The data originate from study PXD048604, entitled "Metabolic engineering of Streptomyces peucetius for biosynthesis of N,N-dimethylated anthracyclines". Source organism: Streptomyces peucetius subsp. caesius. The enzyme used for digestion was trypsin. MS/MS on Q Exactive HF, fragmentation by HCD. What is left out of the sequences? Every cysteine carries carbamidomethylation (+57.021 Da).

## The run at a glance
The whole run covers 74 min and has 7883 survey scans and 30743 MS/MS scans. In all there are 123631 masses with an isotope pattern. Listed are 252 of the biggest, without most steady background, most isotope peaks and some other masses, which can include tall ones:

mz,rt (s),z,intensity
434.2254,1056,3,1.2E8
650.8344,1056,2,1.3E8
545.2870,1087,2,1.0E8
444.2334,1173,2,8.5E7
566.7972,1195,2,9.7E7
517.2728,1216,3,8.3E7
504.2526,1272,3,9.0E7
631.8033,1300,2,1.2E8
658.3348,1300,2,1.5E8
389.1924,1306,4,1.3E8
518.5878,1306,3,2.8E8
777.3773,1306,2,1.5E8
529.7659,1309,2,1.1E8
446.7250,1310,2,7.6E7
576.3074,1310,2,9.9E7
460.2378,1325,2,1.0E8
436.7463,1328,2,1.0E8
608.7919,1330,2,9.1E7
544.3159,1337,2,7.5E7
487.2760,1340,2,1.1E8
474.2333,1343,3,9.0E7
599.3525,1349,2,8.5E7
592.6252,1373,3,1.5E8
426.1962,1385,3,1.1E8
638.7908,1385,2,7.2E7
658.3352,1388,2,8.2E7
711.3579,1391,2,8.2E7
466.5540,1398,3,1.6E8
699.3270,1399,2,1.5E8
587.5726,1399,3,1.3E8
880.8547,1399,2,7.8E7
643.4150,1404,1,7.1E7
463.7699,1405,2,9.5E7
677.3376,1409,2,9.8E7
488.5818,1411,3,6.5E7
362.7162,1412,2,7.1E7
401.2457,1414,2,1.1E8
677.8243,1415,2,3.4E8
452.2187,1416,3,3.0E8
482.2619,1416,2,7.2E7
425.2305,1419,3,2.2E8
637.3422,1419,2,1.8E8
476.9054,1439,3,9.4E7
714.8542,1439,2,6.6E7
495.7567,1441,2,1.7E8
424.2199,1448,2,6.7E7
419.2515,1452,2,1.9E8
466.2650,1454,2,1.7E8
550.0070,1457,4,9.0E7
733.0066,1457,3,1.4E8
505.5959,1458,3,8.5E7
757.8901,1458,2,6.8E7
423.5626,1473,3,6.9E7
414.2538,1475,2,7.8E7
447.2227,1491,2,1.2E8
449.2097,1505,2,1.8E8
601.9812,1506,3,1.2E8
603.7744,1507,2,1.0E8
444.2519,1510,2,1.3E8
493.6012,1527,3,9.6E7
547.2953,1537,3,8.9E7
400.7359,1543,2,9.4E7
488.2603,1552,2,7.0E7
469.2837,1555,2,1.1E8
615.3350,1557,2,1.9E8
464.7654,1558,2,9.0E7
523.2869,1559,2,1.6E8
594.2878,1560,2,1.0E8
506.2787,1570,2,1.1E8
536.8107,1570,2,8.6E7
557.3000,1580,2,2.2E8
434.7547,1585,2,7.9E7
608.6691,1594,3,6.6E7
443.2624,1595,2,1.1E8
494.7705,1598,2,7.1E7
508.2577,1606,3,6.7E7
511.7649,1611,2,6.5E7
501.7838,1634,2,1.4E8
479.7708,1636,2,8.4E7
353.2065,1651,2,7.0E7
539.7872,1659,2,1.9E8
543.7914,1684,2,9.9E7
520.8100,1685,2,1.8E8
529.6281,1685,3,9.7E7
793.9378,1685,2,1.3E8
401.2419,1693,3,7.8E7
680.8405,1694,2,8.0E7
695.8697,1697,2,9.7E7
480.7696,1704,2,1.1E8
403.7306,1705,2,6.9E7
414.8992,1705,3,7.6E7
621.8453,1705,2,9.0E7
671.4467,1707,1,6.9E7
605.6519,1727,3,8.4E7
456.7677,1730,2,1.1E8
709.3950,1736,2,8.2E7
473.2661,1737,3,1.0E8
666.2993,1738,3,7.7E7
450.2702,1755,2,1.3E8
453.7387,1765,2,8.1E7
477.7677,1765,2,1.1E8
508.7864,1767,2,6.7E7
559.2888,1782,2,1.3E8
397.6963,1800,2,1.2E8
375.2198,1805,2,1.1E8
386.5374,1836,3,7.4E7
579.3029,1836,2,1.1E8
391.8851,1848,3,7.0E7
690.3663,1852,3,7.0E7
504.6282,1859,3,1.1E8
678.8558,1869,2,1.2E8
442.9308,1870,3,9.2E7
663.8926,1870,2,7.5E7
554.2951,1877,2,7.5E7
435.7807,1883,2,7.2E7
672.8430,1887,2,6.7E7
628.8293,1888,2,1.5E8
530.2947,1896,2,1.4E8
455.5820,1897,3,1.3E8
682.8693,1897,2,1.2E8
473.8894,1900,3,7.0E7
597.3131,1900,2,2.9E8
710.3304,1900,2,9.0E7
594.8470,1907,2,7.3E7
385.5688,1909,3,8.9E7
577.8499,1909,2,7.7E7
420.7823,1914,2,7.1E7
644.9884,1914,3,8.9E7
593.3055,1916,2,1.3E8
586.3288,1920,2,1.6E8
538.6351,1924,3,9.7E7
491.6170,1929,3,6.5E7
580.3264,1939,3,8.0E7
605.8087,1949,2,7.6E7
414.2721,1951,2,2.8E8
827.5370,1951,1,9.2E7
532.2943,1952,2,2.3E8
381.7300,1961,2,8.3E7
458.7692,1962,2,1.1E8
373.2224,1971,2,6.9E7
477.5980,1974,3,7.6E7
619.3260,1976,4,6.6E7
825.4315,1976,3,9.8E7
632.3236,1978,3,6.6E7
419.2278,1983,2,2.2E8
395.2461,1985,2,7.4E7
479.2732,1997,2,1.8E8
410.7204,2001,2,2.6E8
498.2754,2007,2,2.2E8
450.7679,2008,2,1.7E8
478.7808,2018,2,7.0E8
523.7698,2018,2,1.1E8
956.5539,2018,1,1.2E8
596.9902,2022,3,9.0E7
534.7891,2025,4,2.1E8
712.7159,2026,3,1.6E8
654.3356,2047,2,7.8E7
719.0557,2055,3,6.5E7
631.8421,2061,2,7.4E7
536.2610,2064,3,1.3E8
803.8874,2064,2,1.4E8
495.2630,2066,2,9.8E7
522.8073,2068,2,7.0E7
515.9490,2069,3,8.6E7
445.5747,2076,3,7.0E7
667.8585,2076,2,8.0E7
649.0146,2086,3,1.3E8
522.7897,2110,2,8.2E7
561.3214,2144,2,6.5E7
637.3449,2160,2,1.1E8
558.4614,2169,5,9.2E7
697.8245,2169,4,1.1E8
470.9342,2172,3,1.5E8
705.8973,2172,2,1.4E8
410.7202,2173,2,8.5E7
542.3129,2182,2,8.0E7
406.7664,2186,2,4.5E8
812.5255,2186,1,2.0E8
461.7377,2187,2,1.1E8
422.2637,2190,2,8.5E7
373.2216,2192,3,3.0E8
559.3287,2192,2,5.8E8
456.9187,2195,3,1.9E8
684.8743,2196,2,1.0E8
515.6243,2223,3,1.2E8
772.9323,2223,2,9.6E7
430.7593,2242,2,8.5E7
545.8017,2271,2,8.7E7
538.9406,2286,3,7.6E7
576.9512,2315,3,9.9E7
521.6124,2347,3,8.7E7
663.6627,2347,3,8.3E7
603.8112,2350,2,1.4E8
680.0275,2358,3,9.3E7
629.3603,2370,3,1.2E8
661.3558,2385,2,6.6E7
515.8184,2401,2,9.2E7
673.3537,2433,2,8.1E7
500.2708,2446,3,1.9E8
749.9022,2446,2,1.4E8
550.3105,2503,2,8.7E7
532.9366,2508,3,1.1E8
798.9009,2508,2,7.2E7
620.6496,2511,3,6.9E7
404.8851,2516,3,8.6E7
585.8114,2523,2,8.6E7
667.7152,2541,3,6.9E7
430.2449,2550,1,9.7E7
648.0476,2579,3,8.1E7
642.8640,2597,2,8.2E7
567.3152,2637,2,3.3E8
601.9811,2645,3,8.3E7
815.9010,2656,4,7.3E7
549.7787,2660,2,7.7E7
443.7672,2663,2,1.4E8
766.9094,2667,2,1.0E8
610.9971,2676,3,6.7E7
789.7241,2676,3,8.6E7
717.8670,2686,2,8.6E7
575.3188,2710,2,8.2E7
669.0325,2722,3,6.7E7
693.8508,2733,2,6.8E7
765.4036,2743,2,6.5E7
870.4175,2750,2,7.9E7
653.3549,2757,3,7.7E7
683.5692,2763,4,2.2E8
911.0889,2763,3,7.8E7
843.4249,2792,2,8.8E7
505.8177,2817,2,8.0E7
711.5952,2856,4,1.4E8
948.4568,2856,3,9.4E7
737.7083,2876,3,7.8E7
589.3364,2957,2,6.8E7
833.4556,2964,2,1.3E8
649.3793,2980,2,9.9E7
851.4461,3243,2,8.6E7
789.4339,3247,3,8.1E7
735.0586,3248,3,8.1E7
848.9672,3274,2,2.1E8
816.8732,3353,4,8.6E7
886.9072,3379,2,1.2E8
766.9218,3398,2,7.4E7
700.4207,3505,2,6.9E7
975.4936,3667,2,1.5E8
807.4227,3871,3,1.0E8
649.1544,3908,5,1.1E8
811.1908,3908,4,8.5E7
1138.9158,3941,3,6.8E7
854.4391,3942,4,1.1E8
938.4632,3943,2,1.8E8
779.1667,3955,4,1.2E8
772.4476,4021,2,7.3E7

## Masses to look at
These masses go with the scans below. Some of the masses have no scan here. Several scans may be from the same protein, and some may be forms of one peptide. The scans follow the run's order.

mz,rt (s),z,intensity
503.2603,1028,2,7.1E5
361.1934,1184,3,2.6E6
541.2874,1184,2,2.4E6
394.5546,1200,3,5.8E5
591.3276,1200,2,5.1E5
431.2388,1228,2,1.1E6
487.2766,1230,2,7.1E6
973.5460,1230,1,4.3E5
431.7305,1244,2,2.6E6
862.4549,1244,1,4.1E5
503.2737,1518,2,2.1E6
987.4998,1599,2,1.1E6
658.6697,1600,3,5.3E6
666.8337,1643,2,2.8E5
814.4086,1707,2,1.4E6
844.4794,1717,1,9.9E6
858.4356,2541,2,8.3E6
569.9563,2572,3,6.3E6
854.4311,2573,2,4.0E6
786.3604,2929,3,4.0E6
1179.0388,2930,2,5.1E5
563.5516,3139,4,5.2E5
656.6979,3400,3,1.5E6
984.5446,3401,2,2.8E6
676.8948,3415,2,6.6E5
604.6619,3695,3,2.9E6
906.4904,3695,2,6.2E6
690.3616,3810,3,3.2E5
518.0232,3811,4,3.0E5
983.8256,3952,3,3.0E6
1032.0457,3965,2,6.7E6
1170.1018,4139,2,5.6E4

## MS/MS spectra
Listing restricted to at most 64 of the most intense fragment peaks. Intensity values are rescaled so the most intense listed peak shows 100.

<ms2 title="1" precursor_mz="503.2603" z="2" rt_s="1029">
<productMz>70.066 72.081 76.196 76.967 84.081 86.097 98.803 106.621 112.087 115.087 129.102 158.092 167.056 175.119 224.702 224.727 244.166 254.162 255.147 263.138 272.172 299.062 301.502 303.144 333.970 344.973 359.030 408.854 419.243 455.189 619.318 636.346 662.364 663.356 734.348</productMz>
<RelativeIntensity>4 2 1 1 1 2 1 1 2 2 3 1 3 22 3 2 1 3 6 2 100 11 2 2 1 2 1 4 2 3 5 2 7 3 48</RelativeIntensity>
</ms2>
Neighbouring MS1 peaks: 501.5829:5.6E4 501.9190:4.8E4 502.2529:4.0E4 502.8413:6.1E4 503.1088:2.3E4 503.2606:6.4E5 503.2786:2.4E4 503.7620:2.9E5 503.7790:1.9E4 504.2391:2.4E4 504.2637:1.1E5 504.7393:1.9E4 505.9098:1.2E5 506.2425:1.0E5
Call: VYRAEDPR (firm)
Ion assignments: [(175.12, "y1"), (272.17, "y2"), (263.14, "b2"), (419.24, "b3"), (619.32, "b5"), (734.35, "b6"), (158.09, "y1-NH3"), (254.16, "y2-H2O"), (255.15, "y2-NH3"), (70.07, "immonium P"), (72.08, "immonium V"), (112.09, "immonium R-NH3")]

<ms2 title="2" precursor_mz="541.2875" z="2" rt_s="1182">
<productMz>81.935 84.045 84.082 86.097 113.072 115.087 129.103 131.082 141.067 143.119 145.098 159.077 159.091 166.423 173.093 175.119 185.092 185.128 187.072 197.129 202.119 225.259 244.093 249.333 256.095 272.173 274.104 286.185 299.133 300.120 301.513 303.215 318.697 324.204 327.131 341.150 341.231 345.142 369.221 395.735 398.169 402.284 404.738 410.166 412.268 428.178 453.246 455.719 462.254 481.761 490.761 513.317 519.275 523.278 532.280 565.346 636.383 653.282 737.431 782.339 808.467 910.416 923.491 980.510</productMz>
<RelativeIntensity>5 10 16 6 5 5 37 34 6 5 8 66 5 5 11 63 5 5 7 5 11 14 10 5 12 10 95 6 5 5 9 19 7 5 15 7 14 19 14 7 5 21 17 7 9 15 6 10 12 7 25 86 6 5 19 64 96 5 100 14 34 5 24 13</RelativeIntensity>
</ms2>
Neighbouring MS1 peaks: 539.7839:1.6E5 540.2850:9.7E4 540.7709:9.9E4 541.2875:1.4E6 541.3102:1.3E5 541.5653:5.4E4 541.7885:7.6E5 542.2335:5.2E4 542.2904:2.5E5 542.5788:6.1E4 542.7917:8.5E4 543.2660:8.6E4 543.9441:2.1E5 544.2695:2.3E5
Call: TGDATAYVKR (firm)
Ion assignments: [(175.12, "y1"), (303.22, "y2"), (402.28, "y3"), (565.35, "y4"), (636.38, "y5"), (318.70, "y5++"), (737.43, "y6"), (369.22, "y6++"), (808.47, "y7"), (404.74, "y7++"), (923.49, "y8"), (462.25, "y8++"), (980.51, "y9"), (490.76, "y9++"), (159.08, "b2"), (274.10, "b3"), (345.14, "b4"), (286.19, "y2-NH3"), (395.74, "y7-H2O++"), (453.25, "y8-H2O++"), (481.76, "y9-H2O++"), (141.07, "b2-H2O"), (256.10, "b3-H2O"), (327.13, "b4-H2O"), (428.18, "b5-H2O"), (131.08, "a2"), (532.28, "precursor-H2O++"), (145.10, "int(AT-CO)"), (173.09, "int(AT)"), (187.07, "int(DA)"), (244.09, "int(GDA)"), (84.08, "immonium K-NH3")]

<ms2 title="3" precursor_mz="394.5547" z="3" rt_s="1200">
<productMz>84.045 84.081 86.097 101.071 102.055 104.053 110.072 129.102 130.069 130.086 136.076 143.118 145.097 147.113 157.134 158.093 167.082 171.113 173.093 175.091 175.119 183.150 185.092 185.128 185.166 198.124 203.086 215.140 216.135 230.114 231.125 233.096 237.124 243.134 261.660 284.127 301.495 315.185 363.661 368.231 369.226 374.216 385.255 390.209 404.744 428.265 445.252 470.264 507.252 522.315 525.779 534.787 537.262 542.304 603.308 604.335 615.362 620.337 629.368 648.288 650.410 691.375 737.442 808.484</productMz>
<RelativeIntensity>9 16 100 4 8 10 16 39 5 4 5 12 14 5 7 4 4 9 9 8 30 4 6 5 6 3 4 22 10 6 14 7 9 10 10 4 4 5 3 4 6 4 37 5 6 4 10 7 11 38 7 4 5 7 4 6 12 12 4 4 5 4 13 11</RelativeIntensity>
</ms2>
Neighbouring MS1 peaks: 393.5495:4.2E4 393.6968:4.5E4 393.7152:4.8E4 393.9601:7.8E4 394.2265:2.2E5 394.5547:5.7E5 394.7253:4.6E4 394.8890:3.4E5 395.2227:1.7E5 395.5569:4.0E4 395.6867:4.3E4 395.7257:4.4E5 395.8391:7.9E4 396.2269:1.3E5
Call: IEMASKHPIR (firm)
Ion assignments: [(175.12, "y1"), (385.26, "y3"), (522.32, "y4"), (261.66, "y4++"), (650.41, "y5"), (737.44, "y6"), (369.23, "y6++"), (808.48, "y7"), (404.74, "y7++"), (470.26, "y8++"), (534.79, "y9++"), (243.13, "b2"), (158.09, "y1-NH3"), (368.23, "y3-NH3"), (525.78, "y9-H2O++"), (215.14, "a2"), (175.09, "int(MA-CO)"), (198.12, "int(SK-H2O)"), (203.09, "int(MA)"), (216.14, "int(SK)"), (84.05, "immonium E-H2O"), (84.08, "immonium K-NH3"), (86.10, "immonium L/I"), (102.06, "immonium E"), (104.05, "immonium M"), (110.07, "immonium H")]

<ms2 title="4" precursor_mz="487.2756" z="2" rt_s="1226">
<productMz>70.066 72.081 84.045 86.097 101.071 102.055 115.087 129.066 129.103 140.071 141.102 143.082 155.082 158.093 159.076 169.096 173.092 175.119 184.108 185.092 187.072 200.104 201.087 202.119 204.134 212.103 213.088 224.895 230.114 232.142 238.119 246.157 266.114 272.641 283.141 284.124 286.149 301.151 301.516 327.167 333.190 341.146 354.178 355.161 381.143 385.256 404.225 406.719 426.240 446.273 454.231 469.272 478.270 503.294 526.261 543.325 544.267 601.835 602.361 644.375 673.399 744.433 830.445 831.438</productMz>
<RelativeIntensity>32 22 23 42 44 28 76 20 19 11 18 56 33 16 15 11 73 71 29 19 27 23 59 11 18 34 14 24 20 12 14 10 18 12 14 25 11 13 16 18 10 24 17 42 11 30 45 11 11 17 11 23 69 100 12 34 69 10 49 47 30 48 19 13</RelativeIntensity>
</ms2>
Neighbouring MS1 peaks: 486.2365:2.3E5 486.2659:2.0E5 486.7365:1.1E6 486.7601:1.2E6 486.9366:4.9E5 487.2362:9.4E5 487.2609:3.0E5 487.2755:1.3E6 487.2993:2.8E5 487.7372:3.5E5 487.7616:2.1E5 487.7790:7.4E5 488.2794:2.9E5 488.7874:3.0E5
Call: QTAAVVATGR (firm)
Ion assignments: [(175.12, "y1"), (232.14, "y2"), (333.19, "y3"), (404.23, "y4"), (503.29, "y5"), (602.36, "y6"), (673.40, "y7"), (744.43, "y8"), (230.11, "b2"), (301.15, "b3"), (158.09, "y1-NH3"), (212.10, "b2-H2O"), (213.09, "b2-NH3"), (283.14, "b3-H2O"), (284.12, "b3-NH3"), (354.18, "b4-H2O"), (355.16, "b4-NH3"), (454.23, "b5-NH3"), (101.07, "a1"), (202.12, "a2"), (478.27, "precursor-H2O++"), (72.08, "immonium V"), (84.05, "immonium Q-NH3")]

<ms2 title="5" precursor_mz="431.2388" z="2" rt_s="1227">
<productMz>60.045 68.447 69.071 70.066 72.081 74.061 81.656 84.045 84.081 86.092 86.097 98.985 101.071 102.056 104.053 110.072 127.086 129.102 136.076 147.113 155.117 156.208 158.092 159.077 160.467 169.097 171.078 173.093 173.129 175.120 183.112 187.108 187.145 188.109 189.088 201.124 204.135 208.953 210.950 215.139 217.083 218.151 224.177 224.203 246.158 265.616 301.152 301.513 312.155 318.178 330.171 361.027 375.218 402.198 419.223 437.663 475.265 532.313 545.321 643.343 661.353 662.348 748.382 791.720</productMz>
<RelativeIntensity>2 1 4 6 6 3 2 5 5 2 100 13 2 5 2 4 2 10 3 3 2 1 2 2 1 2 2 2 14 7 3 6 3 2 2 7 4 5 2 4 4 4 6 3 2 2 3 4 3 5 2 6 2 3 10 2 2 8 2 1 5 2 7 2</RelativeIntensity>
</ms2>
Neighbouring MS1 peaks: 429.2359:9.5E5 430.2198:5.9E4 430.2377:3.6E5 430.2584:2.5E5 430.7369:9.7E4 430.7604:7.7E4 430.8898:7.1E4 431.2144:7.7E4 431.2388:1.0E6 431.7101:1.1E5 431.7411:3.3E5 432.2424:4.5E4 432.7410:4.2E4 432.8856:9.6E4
Call: ISELTNGK (firm)
Ion assignments: [(147.11, "y1"), (204.14, "y2"), (318.18, "y3"), (419.22, "y4"), (532.31, "y5"), (661.35, "y6"), (748.38, "y7"), (201.12, "b2"), (330.17, "b3"), (129.10, "y1-H2O"), (187.11, "y2-NH3"), (301.15, "y3-NH3"), (402.20, "y4-NH3"), (643.34, "y6-H2O"), (183.11, "b2-H2O"), (312.16, "b3-H2O"), (173.13, "a2"), (187.15, "int(LT-CO)"), (189.09, "int(SE-CO)"), (215.14, "int(LT)"), (217.08, "int(SE)"), (60.05, "immonium S"), (74.06, "immonium T"), (84.05, "immonium E-H2O"), (84.08, "immonium K-NH3"), (86.10, "immonium L/I"), (102.06, "immonium E")]

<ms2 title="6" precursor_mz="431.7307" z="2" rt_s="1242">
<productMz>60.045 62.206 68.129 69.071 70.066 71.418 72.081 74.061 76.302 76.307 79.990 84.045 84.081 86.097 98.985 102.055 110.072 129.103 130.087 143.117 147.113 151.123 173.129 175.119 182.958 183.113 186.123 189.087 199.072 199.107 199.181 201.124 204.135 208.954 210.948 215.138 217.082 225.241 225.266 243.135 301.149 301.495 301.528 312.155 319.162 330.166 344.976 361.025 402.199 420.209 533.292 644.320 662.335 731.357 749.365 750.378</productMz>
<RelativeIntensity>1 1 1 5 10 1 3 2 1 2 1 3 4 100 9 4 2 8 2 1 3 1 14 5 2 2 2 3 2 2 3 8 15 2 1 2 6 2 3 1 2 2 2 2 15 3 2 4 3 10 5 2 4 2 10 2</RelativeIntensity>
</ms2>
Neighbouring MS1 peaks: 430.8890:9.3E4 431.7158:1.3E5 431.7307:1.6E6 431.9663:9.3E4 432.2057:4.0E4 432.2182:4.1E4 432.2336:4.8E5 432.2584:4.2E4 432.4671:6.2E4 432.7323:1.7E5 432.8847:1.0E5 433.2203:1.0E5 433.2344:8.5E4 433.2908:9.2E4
Against scan 5, this peptide measures about 0.98 Da heavier. Shared peaks include that scan's b2, b3, y1 and y2. Moved by the same mass: that scan's y3 to 319.16, y4 to 420.21, y5 to 533.29, y6 to 662.34, y7 to 749.37.
Call: ISELTN(+0.98)GK (firm)
Ion assignments: [(147.11, "y1"), (204.14, "y2"), (319.16, "y3"), (420.21, "y4"), (533.29, "y5"), (662.34, "y6"), (749.37, "y7"), (201.12, "b2"), (330.17, "b3"), (129.10, "y1-H2O"), (130.09, "y1-NH3"), (186.12, "y2-H2O"), (301.15, "y3-H2O"), (402.20, "y4-H2O"), (644.32, "y6-H2O"), (731.36, "y7-H2O"), (183.11, "b2-H2O"), (312.16, "b3-H2O"), (173.13, "a2"), (189.09, "int(SE-CO)"), (199.07, "int(SE-H2O)"), (215.14, "int(LT)"), (217.08, "int(SE)"), (243.14, "int(EL)"), (60.05, "immonium S"), (74.06, "immonium T"), (84.05, "immonium E-H2O"), (84.08, "immonium K-NH3"), (86.10, "immonium L/I"), (102.06, "immonium E")]

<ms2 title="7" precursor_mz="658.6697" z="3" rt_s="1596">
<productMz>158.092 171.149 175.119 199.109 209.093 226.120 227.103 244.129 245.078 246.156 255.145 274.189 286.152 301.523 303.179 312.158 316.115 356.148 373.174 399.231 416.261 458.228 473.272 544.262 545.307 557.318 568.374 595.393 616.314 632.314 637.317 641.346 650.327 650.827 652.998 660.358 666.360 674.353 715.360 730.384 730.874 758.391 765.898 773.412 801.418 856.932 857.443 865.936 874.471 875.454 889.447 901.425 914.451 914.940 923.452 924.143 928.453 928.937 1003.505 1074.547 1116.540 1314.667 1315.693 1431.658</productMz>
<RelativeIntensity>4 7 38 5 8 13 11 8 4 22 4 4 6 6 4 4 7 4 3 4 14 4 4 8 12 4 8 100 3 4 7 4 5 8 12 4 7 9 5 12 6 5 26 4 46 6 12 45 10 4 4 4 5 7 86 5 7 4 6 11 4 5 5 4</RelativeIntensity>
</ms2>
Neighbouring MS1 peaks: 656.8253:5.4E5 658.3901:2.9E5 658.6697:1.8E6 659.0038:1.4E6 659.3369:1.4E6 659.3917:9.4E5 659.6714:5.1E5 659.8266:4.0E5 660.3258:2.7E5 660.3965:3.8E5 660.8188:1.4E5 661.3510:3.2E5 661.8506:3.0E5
Call: KDEAAQTRAETVEELQR (firm)
Ion assignments: [(175.12, "y1"), (303.18, "y2"), (416.26, "y3"), (545.31, "y4"), (674.35, "y5"), (773.41, "y6"), (874.47, "y7"), (1003.51, "y8"), (1074.55, "y9"), (666.36, "y11++"), (730.38, "y12++"), (765.90, "y13++"), (801.42, "y14++"), (865.94, "y15++"), (923.45, "y16++"), (244.13, "b2"), (373.17, "b3"), (650.83, "b12++"), (715.36, "b13++"), (158.09, "y1-NH3"), (286.15, "y2-NH3"), (399.23, "y3-NH3"), (857.44, "y7-NH3"), (1314.67, "y11-NH3"), (856.93, "y15-H2O++"), (914.45, "y16-H2O++"), (914.94, "y16-NH3++"), (226.12, "b2-H2O"), (227.10, "b2-NH3"), (356.15, "b3-NH3"), (653.00, "precursor-NH3+++"), (245.08, "int(DE)"), (316.12, "int(DEA)")]

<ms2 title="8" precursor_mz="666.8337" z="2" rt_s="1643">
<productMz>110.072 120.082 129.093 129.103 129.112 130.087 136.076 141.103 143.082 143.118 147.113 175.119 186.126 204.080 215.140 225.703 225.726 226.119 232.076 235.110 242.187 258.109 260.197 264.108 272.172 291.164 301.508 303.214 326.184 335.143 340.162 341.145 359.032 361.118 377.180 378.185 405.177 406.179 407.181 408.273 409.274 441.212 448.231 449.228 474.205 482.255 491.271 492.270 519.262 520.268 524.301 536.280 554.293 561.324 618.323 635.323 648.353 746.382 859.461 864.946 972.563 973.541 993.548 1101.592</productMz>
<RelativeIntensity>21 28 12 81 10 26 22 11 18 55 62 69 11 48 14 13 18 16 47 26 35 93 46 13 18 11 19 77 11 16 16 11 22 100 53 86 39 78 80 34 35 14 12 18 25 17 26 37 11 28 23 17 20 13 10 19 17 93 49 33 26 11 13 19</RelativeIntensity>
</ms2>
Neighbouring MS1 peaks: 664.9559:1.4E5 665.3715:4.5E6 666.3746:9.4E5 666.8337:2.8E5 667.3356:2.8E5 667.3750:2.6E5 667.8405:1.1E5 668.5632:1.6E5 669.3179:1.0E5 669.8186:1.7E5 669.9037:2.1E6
Call: CAELLGAEADKR (firm)
Ion assignments: [(175.12, "y1"), (303.21, "y2"), (618.32, "y5"), (746.38, "y7"), (859.46, "y8"), (1101.59, "y10"), (232.08, "b2"), (361.12, "b3"), (474.21, "b4"), (204.08, "a2"), (258.11, "int(GAE)")]

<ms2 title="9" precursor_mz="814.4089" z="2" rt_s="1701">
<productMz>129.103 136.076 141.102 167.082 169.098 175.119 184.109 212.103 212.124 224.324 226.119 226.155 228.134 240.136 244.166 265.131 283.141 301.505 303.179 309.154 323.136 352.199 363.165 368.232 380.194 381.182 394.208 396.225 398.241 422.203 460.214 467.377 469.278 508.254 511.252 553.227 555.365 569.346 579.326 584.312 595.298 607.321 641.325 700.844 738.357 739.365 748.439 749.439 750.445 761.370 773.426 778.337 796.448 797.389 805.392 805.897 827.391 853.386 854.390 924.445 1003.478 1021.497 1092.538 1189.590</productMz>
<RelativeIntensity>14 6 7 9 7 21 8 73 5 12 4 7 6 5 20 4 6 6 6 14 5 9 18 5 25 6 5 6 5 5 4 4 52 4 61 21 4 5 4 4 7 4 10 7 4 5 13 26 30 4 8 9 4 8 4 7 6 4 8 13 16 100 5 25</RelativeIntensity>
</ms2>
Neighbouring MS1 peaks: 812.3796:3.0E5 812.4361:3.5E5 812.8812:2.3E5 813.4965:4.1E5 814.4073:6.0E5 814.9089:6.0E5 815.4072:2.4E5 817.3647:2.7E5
Call: AGVPNPAPPADGN(+0.98)GPAPK (firm)
Ion assignments: [(244.17, "y2"), (469.28, "y5"), (641.33, "y7"), (827.39, "y9"), (924.45, "y10"), (1021.50, "y11"), (511.25, "y11++"), (1092.54, "y12"), (1189.59, "y13"), (595.30, "y13++"), (700.84, "y15++"), (228.13, "b3"), (607.32, "b7"), (129.10, "y1-H2O"), (226.16, "y2-H2O"), (1003.48, "y11-H2O"), (422.20, "b5-NH3"), (579.33, "a7"), (805.90, "precursor-NH3++"), (141.10, "int(PA-CO)"), (169.10, "int(PA)"), (184.11, "int(PN-CO)"), (212.10, "int(PN)"), (226.12, "int(GPA)"), (283.14, "int(NPA)"), (309.15, "int(PNP)"), (380.19, "int(PNPA)"), (553.23, "int(PPADGN(+0.98))")]

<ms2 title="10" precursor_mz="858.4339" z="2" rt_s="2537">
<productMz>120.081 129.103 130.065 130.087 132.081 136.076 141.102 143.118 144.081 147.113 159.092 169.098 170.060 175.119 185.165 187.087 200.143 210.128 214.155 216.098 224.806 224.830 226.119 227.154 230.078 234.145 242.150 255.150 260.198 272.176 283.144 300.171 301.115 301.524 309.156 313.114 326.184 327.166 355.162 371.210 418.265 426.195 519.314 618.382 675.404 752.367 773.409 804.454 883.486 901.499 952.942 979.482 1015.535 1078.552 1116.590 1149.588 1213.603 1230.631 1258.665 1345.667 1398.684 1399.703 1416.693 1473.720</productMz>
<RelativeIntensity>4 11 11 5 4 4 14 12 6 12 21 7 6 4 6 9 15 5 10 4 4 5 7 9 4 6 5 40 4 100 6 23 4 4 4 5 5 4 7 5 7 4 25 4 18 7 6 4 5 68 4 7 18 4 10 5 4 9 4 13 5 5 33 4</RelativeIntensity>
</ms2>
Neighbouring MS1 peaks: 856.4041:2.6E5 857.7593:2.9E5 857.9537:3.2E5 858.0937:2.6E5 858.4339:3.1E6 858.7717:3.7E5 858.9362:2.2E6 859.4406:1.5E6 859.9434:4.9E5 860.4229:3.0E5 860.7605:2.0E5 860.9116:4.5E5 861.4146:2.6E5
Call: WIADNTNPEGVTGTLK (firm)
Ion assignments: [(147.11, "y1"), (260.20, "y2"), (418.27, "y4"), (519.31, "y5"), (618.38, "y6"), (675.40, "y7"), (804.45, "y8"), (901.50, "y9"), (1015.54, "y10"), (1116.59, "y11"), (1230.63, "y12"), (1345.67, "y13"), (1416.69, "y14"), (300.17, "b2"), (371.21, "b3"), (129.10, "y1-H2O"), (130.09, "y1-NH3"), (883.49, "y9-H2O"), (1213.60, "y12-NH3"), (1398.68, "y14-H2O"), (272.18, "a2"), (216.10, "int(NT)"), (230.08, "int(DN)"), (301.12, "int(ADN)"), (159.09, "immonium W")]

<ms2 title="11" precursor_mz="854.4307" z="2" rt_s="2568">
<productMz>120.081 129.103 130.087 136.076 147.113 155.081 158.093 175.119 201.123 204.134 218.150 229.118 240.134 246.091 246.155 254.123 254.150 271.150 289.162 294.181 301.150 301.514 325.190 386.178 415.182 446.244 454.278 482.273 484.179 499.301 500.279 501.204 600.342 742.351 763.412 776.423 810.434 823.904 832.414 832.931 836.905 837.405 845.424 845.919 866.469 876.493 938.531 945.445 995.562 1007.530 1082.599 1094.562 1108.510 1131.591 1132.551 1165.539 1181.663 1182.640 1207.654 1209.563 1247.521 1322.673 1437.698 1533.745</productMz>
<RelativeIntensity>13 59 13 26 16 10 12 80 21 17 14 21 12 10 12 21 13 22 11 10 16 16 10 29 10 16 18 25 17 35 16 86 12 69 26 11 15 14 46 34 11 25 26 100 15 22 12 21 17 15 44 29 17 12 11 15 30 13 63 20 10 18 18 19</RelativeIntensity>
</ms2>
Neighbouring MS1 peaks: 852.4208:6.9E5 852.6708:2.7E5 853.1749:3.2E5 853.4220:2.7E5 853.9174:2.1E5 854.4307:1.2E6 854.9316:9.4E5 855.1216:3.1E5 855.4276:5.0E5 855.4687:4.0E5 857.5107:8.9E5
Call: NRDDLSMIYTPGVAR (firm)
Ion assignments: [(175.12, "y1"), (246.16, "y2"), (499.30, "y5"), (600.34, "y6"), (763.41, "y7"), (876.49, "y8"), (1007.53, "y9"), (1094.56, "y10"), (1207.65, "y11"), (1322.67, "y12"), (1437.70, "y13"), (271.15, "b2"), (386.18, "b3"), (501.20, "b4"), (945.45, "b8"), (1108.51, "b9"), (1209.56, "b10"), (1533.75, "b14"), (158.09, "y1-NH3"), (482.27, "y5-NH3"), (254.12, "b2-NH3"), (484.18, "b4-NH3"), (845.42, "precursor-H2O++"), (845.92, "precursor-NH3++"), (155.08, "int(PG)"), (201.12, "int(LS)"), (229.12, "int(DL)"), (254.15, "int(PGV)"), (136.08, "immonium Y")]

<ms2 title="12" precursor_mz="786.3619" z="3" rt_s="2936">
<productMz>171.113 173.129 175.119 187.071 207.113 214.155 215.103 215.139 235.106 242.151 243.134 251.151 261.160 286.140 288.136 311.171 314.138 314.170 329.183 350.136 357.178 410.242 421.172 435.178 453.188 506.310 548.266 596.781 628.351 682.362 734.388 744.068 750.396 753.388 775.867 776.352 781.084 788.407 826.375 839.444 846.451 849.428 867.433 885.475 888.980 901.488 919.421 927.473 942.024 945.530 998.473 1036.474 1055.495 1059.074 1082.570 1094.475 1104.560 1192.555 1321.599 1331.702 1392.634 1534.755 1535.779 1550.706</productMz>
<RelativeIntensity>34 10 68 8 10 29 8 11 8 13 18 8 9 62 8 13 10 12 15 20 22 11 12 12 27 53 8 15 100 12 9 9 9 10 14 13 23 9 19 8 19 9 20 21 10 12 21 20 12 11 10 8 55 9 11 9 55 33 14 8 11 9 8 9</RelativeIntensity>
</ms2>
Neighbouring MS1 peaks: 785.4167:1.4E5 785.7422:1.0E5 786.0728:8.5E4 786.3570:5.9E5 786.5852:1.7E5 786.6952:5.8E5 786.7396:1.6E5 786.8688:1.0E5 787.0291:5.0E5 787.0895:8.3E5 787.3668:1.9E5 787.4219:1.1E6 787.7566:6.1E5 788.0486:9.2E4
Call: AVDAYWTSAAEHGMNASTFTAR (firm)
Ion assignments: [(175.12, "y1"), (753.39, "y7"), (867.43, "y8"), (998.47, "y9"), (1055.50, "y10"), (1192.56, "y11"), (596.78, "y11++"), (1321.60, "y12"), (1392.63, "y13"), (1550.71, "y15"), (826.38, "y16++"), (919.42, "y17++"), (171.11, "b2"), (286.14, "b3"), (357.18, "b4"), (1036.47, "b10"), (849.43, "y8-H2O"), (329.18, "a4"), (350.14, "int(DAY)")]

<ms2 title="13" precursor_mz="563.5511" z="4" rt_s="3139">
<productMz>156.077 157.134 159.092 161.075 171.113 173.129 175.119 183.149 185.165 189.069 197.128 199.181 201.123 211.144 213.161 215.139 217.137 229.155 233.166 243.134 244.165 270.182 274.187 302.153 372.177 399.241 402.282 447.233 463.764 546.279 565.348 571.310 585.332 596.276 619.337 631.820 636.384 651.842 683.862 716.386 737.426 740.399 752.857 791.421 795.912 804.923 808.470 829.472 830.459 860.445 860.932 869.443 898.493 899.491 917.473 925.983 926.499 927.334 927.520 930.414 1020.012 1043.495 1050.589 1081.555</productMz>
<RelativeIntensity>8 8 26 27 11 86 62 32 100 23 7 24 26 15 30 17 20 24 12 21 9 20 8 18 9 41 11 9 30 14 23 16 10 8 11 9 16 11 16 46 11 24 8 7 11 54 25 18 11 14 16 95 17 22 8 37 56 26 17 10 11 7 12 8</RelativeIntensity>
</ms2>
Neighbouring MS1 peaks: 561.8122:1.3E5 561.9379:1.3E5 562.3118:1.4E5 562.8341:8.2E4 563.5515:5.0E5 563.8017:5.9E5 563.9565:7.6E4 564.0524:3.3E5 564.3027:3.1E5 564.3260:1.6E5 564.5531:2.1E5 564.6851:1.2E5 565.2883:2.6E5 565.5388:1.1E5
Relative to scan 2, this peptide measures about 1169.61 Da heavier. Shared peaks include that scan's y1, y3, y4, y5, y6 and y7.
Call: VLGMIEEIERTGDATAYVKR (firm)
Ion assignments: [(175.12, "y1"), (402.28, "y3"), (565.35, "y4"), (636.38, "y5"), (737.43, "y6"), (808.47, "y7"), (1081.56, "y10"), (619.34, "y11++"), (683.86, "y12++"), (740.40, "y13++"), (804.92, "y14++"), (869.44, "y15++"), (925.98, "y16++"), (1020.01, "y18++"), (213.16, "b2"), (270.18, "b3"), (795.91, "y14-H2O++"), (860.45, "y15-H2O++"), (860.93, "y15-NH3++"), (917.47, "y16-NH3++"), (185.17, "a2"), (161.08, "int(GM-CO)"), (171.11, "int(LG)"), (189.07, "int(GM)"), (215.14, "int(IE-CO)"), (243.13, "int(IE)"), (302.15, "int(LGM)"), (372.18, "int(IEE)")]

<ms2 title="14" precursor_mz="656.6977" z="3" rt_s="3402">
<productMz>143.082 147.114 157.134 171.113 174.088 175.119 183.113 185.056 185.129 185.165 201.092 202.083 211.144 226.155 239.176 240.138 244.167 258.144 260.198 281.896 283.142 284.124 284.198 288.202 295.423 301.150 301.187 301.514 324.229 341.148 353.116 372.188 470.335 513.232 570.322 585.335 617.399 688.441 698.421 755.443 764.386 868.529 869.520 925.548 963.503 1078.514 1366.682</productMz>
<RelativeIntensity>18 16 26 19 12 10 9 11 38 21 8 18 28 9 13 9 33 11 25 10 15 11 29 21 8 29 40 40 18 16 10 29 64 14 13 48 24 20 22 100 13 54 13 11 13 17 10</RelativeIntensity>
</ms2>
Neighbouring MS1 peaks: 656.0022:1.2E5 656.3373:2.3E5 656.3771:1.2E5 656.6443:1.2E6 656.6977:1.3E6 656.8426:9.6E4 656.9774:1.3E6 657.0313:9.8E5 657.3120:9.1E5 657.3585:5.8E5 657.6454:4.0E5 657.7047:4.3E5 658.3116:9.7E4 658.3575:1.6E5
Call: NSVAVVTDGSAVLGLGNIGPK (firm)
Ion assignments: [(147.11, "y1"), (244.17, "y2"), (301.19, "y3"), (585.34, "y6"), (698.42, "y7"), (755.44, "y8"), (868.53, "y9"), (202.08, "b2"), (301.15, "b3"), (372.19, "b4"), (570.32, "b6"), (226.16, "y2-H2O"), (185.06, "b2-NH3"), (283.14, "b3-H2O"), (284.12, "b3-NH3"), (174.09, "a2"), (171.11, "int(VA)"), (258.14, "int(SVA)"), (284.20, "int(AVL)")]

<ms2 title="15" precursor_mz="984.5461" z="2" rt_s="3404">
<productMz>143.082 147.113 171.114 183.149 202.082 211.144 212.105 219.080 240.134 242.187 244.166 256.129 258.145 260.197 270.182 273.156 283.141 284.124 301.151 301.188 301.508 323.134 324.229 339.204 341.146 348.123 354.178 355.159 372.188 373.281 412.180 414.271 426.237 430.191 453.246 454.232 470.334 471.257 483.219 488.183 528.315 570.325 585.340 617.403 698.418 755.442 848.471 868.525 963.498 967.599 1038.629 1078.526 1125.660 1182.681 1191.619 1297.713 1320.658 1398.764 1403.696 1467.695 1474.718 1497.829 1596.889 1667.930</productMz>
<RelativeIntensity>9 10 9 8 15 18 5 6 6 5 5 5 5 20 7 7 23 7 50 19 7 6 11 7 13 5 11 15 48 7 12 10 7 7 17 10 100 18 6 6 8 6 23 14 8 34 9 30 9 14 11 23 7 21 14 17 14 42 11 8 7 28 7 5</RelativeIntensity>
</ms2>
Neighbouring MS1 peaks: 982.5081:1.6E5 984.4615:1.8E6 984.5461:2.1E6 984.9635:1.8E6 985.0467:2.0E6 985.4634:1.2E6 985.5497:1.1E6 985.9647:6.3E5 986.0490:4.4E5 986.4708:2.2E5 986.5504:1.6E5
The same neutral mass as scan 14, in a different charge state and at about the same time. The peaks in common include that scan's b6, y1, y2, y3, y6, y7, y8 and y9.
Call: NSVAVVTDGSAVLGLGNIGPK (firm)
Ion assignments: [(147.11, "y1"), (244.17, "y2"), (301.19, "y3"), (414.27, "y4"), (528.32, "y5"), (585.34, "y6"), (698.42, "y7"), (755.44, "y8"), (868.53, "y9"), (967.60, "y10"), (1038.63, "y11"), (1125.66, "y12"), (1182.68, "y13"), (1297.71, "y14"), (1398.76, "y15"), (1497.83, "y16"), (1596.89, "y17"), (1667.93, "y18"), (202.08, "b2"), (301.15, "b3"), (372.19, "b4"), (471.26, "b5"), (570.33, "b6"), (283.14, "b3-H2O"), (284.12, "b3-NH3"), (354.18, "b4-H2O"), (355.16, "b4-NH3"), (453.25, "b5-H2O"), (454.23, "b5-NH3"), (273.16, "a3"), (171.11, "int(VA)"), (240.13, "int(SVA-H2O)"), (258.15, "int(SVA)"), (270.18, "int(VAV)")]
Probable second peptide in the scan: AAEGTAM(+15.99)ELDDCAFPLLK, charge 2, m/z 984.46; its peaks: b2 143.08, y2 260.20, y3 373.28, b5 430.19, y4 470.33, y5 617.40, y7 848.47, y8 963.50, y9 1078.53, y11 1320.66, y12 1467.70

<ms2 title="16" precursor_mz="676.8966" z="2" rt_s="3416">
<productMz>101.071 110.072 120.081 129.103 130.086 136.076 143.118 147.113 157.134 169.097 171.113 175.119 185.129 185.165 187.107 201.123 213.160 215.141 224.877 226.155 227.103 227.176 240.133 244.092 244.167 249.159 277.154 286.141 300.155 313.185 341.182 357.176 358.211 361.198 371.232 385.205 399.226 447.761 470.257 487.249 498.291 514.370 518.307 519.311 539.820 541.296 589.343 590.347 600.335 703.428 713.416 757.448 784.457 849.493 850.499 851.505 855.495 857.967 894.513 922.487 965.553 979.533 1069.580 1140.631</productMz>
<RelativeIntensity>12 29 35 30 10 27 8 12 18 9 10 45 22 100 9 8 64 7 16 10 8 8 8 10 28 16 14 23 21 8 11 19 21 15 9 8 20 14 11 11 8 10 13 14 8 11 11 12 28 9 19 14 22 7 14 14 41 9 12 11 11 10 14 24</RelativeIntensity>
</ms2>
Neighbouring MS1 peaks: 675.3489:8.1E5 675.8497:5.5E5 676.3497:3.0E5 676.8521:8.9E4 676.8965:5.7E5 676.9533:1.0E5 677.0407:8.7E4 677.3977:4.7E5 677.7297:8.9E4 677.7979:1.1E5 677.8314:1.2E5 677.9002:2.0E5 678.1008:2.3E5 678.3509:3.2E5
Call: VLADVAAILENPK (firm)
Ion assignments: [(147.11, "y1"), (244.17, "y2"), (358.21, "y3"), (487.25, "y4"), (600.34, "y5"), (713.42, "y6"), (784.46, "y7"), (855.50, "y8"), (1069.58, "y10"), (1140.63, "y11"), (213.16, "b2"), (399.23, "b4"), (498.29, "b5"), (129.10, "y1-H2O"), (130.09, "y1-NH3"), (226.16, "y2-H2O"), (341.18, "y3-NH3"), (185.17, "a2"), (371.23, "a4"), (286.14, "int(ADV)"), (300.16, "int(LAD)"), (357.18, "int(LEN)")]

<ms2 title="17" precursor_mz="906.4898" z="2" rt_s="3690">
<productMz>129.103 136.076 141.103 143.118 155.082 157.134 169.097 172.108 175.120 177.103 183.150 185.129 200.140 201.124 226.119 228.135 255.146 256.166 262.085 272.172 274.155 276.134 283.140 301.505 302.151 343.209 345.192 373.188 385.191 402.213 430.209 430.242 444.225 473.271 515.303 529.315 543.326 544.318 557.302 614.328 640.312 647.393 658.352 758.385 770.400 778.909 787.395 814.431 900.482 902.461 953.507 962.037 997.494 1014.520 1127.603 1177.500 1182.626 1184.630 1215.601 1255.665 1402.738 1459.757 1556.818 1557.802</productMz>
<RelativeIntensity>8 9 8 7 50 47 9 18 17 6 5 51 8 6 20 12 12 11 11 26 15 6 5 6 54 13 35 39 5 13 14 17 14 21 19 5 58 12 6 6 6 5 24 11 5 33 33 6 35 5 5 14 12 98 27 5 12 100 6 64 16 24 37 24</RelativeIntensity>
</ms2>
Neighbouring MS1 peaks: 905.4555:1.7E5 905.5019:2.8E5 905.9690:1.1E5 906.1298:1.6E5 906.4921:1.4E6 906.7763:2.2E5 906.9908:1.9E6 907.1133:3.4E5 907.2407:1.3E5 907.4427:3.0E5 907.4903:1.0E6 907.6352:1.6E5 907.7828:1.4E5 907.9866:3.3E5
Call: AIAPGFAGINLEDISAPR (firm)
Ion assignments: [(175.12, "y1"), (272.17, "y2"), (343.21, "y3"), (430.24, "y4"), (543.33, "y5"), (658.35, "y6"), (787.40, "y7"), (900.48, "y8"), (1014.52, "y9"), (1127.60, "y10"), (1184.63, "y11"), (1255.67, "y12"), (1402.74, "y13"), (1459.76, "y14"), (1556.82, "y15"), (778.91, "y15++"), (814.43, "y16++"), (185.13, "b2"), (256.17, "b3"), (255.15, "y2-NH3"), (997.49, "y9-NH3"), (770.40, "y15-NH3++"), (157.13, "a2"), (141.10, "int(AP-CO)"), (155.08, "int(PG)"), (169.10, "int(AP)"), (200.14, "int(IN-CO)"), (201.12, "int(IS)"), (226.12, "int(APG)"), (228.14, "int(IN)"), (276.13, "int(GFA)"), (302.15, "int(PGF)"), (373.19, "int(APGF)"), (430.21, "int(PGFAG)")]

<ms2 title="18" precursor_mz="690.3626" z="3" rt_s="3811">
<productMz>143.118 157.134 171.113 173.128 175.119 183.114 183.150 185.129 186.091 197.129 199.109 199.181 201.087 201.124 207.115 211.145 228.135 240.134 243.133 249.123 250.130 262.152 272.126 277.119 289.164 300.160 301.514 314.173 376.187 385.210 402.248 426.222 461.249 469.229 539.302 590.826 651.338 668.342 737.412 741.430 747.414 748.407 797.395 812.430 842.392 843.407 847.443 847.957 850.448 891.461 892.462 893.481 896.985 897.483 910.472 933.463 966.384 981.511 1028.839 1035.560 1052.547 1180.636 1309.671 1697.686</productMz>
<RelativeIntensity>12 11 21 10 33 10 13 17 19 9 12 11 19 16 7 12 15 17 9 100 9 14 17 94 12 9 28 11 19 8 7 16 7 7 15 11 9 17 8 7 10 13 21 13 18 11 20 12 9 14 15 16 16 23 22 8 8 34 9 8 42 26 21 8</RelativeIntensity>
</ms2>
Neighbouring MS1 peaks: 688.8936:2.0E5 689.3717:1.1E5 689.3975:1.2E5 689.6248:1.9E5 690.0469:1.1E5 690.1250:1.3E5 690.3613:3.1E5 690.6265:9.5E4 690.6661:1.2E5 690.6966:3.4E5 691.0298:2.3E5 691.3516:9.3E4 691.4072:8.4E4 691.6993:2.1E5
Call: FEVAEALEKAALEELHNR (firm)
Ion assignments: [(175.12, "y1"), (289.16, "y2"), (426.22, "y3"), (539.30, "y4"), (668.34, "y5"), (797.40, "y6"), (910.47, "y7"), (981.51, "y8"), (1052.55, "y9"), (1180.64, "y10"), (590.83, "y10++"), (1309.67, "y11"), (747.41, "y13++"), (847.44, "y15++"), (896.99, "y16++"), (277.12, "b2"), (376.19, "b3"), (892.46, "y7-H2O"), (249.12, "a2"), (143.12, "int(VA-CO)"), (157.13, "int(AL-CO)"), (171.11, "int(VA)"), (185.13, "int(AL)"), (201.09, "int(AE)"), (243.13, "int(LE)"), (272.13, "int(AEA)"), (314.17, "int(EAL)"), (385.21, "int(AEAL)"), (897.48, "y16++ isotope")]

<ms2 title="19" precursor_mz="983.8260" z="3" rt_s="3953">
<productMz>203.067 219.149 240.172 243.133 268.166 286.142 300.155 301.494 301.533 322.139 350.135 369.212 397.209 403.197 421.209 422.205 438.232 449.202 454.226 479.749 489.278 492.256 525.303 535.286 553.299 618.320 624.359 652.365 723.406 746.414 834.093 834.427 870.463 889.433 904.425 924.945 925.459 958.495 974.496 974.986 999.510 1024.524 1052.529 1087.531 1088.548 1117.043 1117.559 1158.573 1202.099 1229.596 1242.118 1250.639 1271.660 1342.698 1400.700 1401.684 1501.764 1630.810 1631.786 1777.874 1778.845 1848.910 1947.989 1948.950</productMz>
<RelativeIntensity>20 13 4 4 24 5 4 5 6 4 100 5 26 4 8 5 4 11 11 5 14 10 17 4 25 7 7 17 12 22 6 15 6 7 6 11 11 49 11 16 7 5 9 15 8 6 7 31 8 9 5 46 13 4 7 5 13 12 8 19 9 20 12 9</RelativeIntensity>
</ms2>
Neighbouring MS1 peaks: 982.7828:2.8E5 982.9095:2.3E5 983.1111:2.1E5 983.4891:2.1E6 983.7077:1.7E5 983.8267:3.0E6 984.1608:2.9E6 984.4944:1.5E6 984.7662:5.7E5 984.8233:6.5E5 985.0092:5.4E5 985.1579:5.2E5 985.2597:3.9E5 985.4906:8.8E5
Call: SDFVPGLEGVVAFETEIAEPDKEGGSLR via the M+1 peak (firm)
Ion assignments: [(489.28, "y5"), (618.32, "y6"), (746.41, "y7"), (958.50, "y9"), (479.75, "y9++"), (1087.53, "y10"), (1158.57, "y11"), (1271.66, "y12"), (1400.70, "y13"), (1501.76, "y14"), (1630.81, "y15"), (1777.87, "y16"), (889.43, "y16++"), (1848.91, "y17"), (924.95, "y17++"), (1947.99, "y18"), (974.50, "y18++"), (1052.53, "y20++"), (1117.04, "y21++"), (1202.10, "y23++"), (1250.64, "y24++"), (203.07, "b2"), (350.14, "b3"), (449.20, "b4"), (1242.12, "y24-NH3++"), (322.14, "a3"), (421.21, "a4"), (243.13, "int(LE)"), (268.17, "int(PGL)"), (286.14, "int(EGV)"), (300.16, "int(GLE)"), (397.21, "int(PGLE)"), (454.23, "int(PGLEG)"), (553.30, "int(PGLEGV)")]

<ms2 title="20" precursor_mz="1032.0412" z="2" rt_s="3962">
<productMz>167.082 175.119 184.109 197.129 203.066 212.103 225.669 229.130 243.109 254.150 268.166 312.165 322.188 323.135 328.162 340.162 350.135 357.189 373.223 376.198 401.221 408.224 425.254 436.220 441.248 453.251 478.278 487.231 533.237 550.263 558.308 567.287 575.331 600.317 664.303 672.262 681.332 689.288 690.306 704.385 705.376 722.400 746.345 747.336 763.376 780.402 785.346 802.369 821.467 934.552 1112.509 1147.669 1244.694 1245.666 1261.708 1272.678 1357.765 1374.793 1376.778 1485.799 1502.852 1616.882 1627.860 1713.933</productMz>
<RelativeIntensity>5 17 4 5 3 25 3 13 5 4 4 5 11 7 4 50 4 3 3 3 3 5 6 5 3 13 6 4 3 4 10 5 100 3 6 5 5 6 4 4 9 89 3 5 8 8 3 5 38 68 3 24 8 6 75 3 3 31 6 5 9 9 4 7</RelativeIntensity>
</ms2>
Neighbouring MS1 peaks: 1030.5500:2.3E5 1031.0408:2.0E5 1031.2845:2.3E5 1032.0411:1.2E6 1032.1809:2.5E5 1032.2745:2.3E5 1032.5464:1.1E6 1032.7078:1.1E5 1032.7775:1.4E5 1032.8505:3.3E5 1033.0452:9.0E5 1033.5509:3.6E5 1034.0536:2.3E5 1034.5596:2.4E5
Call: SDFPNQINNVLVFPGVFR (firm)
Ion assignments: [(175.12, "y1"), (322.19, "y2"), (478.28, "y4"), (575.33, "y5"), (722.40, "y6"), (821.47, "y7"), (934.55, "y8"), (1147.67, "y10"), (1261.71, "y11"), (1374.79, "y12"), (1502.85, "y13"), (1616.88, "y14"), (1713.93, "y15"), (203.07, "b2"), (350.14, "b3"), (689.29, "b6"), (802.37, "b7"), (558.31, "y5-NH3"), (705.38, "y6-NH3"), (1357.77, "y12-NH3"), (672.26, "b6-NH3"), (785.35, "b7-NH3"), (1112.51, "b10-NH3"), (184.11, "int(PN-CO)"), (212.10, "int(PN)"), (243.11, "int(NQ)"), (254.15, "int(PGV)"), (328.16, "int(NNV)"), (340.16, "int(PNQ)"), (401.22, "int(VFPG)"), (441.25, "int(INNV)"), (487.23, "int(FPNQ)"), (567.29, "int(PNQIN)"), (681.33, "int(PNQINN)")]

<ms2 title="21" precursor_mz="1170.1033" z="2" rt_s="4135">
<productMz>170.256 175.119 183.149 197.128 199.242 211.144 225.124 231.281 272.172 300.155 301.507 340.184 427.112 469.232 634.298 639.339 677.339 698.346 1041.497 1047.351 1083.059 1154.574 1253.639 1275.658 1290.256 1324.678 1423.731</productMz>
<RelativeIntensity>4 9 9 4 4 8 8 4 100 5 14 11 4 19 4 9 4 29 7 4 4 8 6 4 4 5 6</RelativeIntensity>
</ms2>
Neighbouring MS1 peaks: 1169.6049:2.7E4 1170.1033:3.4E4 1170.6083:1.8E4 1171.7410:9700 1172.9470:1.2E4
Call: ELGFPLEEVAVLLDDPDVDPR via the M+1 peak (good)
Ion assignments: [(175.12, "y1"), (272.17, "y2"), (698.35, "y6"), (1041.50, "y9"), (1154.57, "y10"), (1253.64, "y11"), (1324.68, "y12"), (1423.73, "y13"), (300.16, "b3"), (225.12, "b2-H2O"), (183.15, "int(PL-CO)"), (211.14, "int(PL)"), (340.18, "int(PLE)"), (469.23, "int(PLEE)"), (639.34, "int(PLEEVA)")]

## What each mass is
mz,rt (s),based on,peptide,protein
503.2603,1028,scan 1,VYRAEDPR,citrate synthase (unknown stereospecificity) (A0ABY6I728)
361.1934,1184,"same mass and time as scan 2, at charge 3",TGDATAYVKR,citrate synthase (unknown stereospecificity) (A0ABY6I728)
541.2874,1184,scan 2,TGDATAYVKR,citrate synthase (unknown stereospecificity) (A0ABY6I728)
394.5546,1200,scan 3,IEMASKHPIR,NAD-dependent malic enzyme (A0ABY6I8T8)
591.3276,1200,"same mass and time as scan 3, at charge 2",IEMASKHPIR,NAD-dependent malic enzyme (A0ABY6I8T8)
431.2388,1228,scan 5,ISELTNGK,-
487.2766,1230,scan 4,QTAAVVATGR,NAD-dependent malic enzyme (A0ABY6I8T8)
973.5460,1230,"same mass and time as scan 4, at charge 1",QTAAVVATGR,NAD-dependent malic enzyme (A0ABY6I8T8)
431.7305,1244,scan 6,ISELTN(+0.98)GK,-
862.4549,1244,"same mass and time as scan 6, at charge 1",ISELTN(+0.98)GK,-
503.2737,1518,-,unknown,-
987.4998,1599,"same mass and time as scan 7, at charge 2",KDEAAQTRAETVEELQR,-
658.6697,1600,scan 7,KDEAAQTRAETVEELQR,-
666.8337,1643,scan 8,CAELLGAEADKR,-
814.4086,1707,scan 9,AGVPNPAPPADGN(+0.98)GPAPK,-
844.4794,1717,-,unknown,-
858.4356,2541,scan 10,WIADNTNPEGVTGTLK,NAD-dependent malic enzyme (A0ABY6I8T8)
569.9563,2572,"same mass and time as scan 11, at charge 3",NRDDLSMIYTPGVAR,NAD-dependent malic enzyme (A0ABY6I8T8)
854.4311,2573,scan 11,NRDDLSMIYTPGVAR,NAD-dependent malic enzyme (A0ABY6I8T8)
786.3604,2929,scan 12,AVDAYWTSAAEHGMNASTFTAR,citrate synthase (unknown stereospecificity) (A0ABY6I728)
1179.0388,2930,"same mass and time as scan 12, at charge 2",AVDAYWTSAAEHGMNASTFTAR,citrate synthase (unknown stereospecificity) (A0ABY6I728)
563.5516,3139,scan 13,VLGMIEEIERTGDATAYVKR,citrate synthase (unknown stereospecificity) (A0ABY6I728)
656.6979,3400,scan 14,NSVAVVTDGSAVLGLGNIGPK,NAD-dependent malic enzyme (A0ABY6I8T8)
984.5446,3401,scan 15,NSVAVVTDGSAVLGLGNIGPK,NAD-dependent malic enzyme (A0ABY6I8T8)
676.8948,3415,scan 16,VLADVAAILENPK,-
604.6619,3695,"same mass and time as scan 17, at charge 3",AIAPGFAGINLEDISAPR,NAD-dependent malic enzyme (A0ABY6I8T8)
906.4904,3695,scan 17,AIAPGFAGINLEDISAPR,NAD-dependent malic enzyme (A0ABY6I8T8)
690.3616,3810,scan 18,FEVAEALEKAALEELHNR,citrate synthase (unknown stereospecificity) (A0ABY6I728)
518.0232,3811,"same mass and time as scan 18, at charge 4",FEVAEALEKAALEELHNR,citrate synthase (unknown stereospecificity) (A0ABY6I728)
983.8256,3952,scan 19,SDFVPGLEGVVAFETEIAEPDKEGGSLR via the M+1 peak,citrate synthase (unknown stereospecificity) (A0ABY6I728)
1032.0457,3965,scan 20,SDFPNQINNVLVFPGVFR,NAD-dependent malic enzyme (A0ABY6I8T8)
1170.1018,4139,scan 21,ELGFPLEEVAVLLDDPDVDPR via the M+1 peak,-

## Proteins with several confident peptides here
- Scans 1, 2, 12, 13, 18 and 19: 6 peptides of citrate synthase (unknown stereospecificity) (OGH68_15845, A0ABY6I728). These scans cover residues 2-29, 160-181, 213-232, 247-254 and 270-287 of its 366 residues.
- Scans 3, 4, 10, 11, 14, 15, 17 and 20: 7 peptides of NAD-dependent malic enzyme (OGH68_13455, A0ABY6I8T8). These scans cover residues 96-120, 140-160, 200-217, 316-331 and 380-407 of its 477 residues.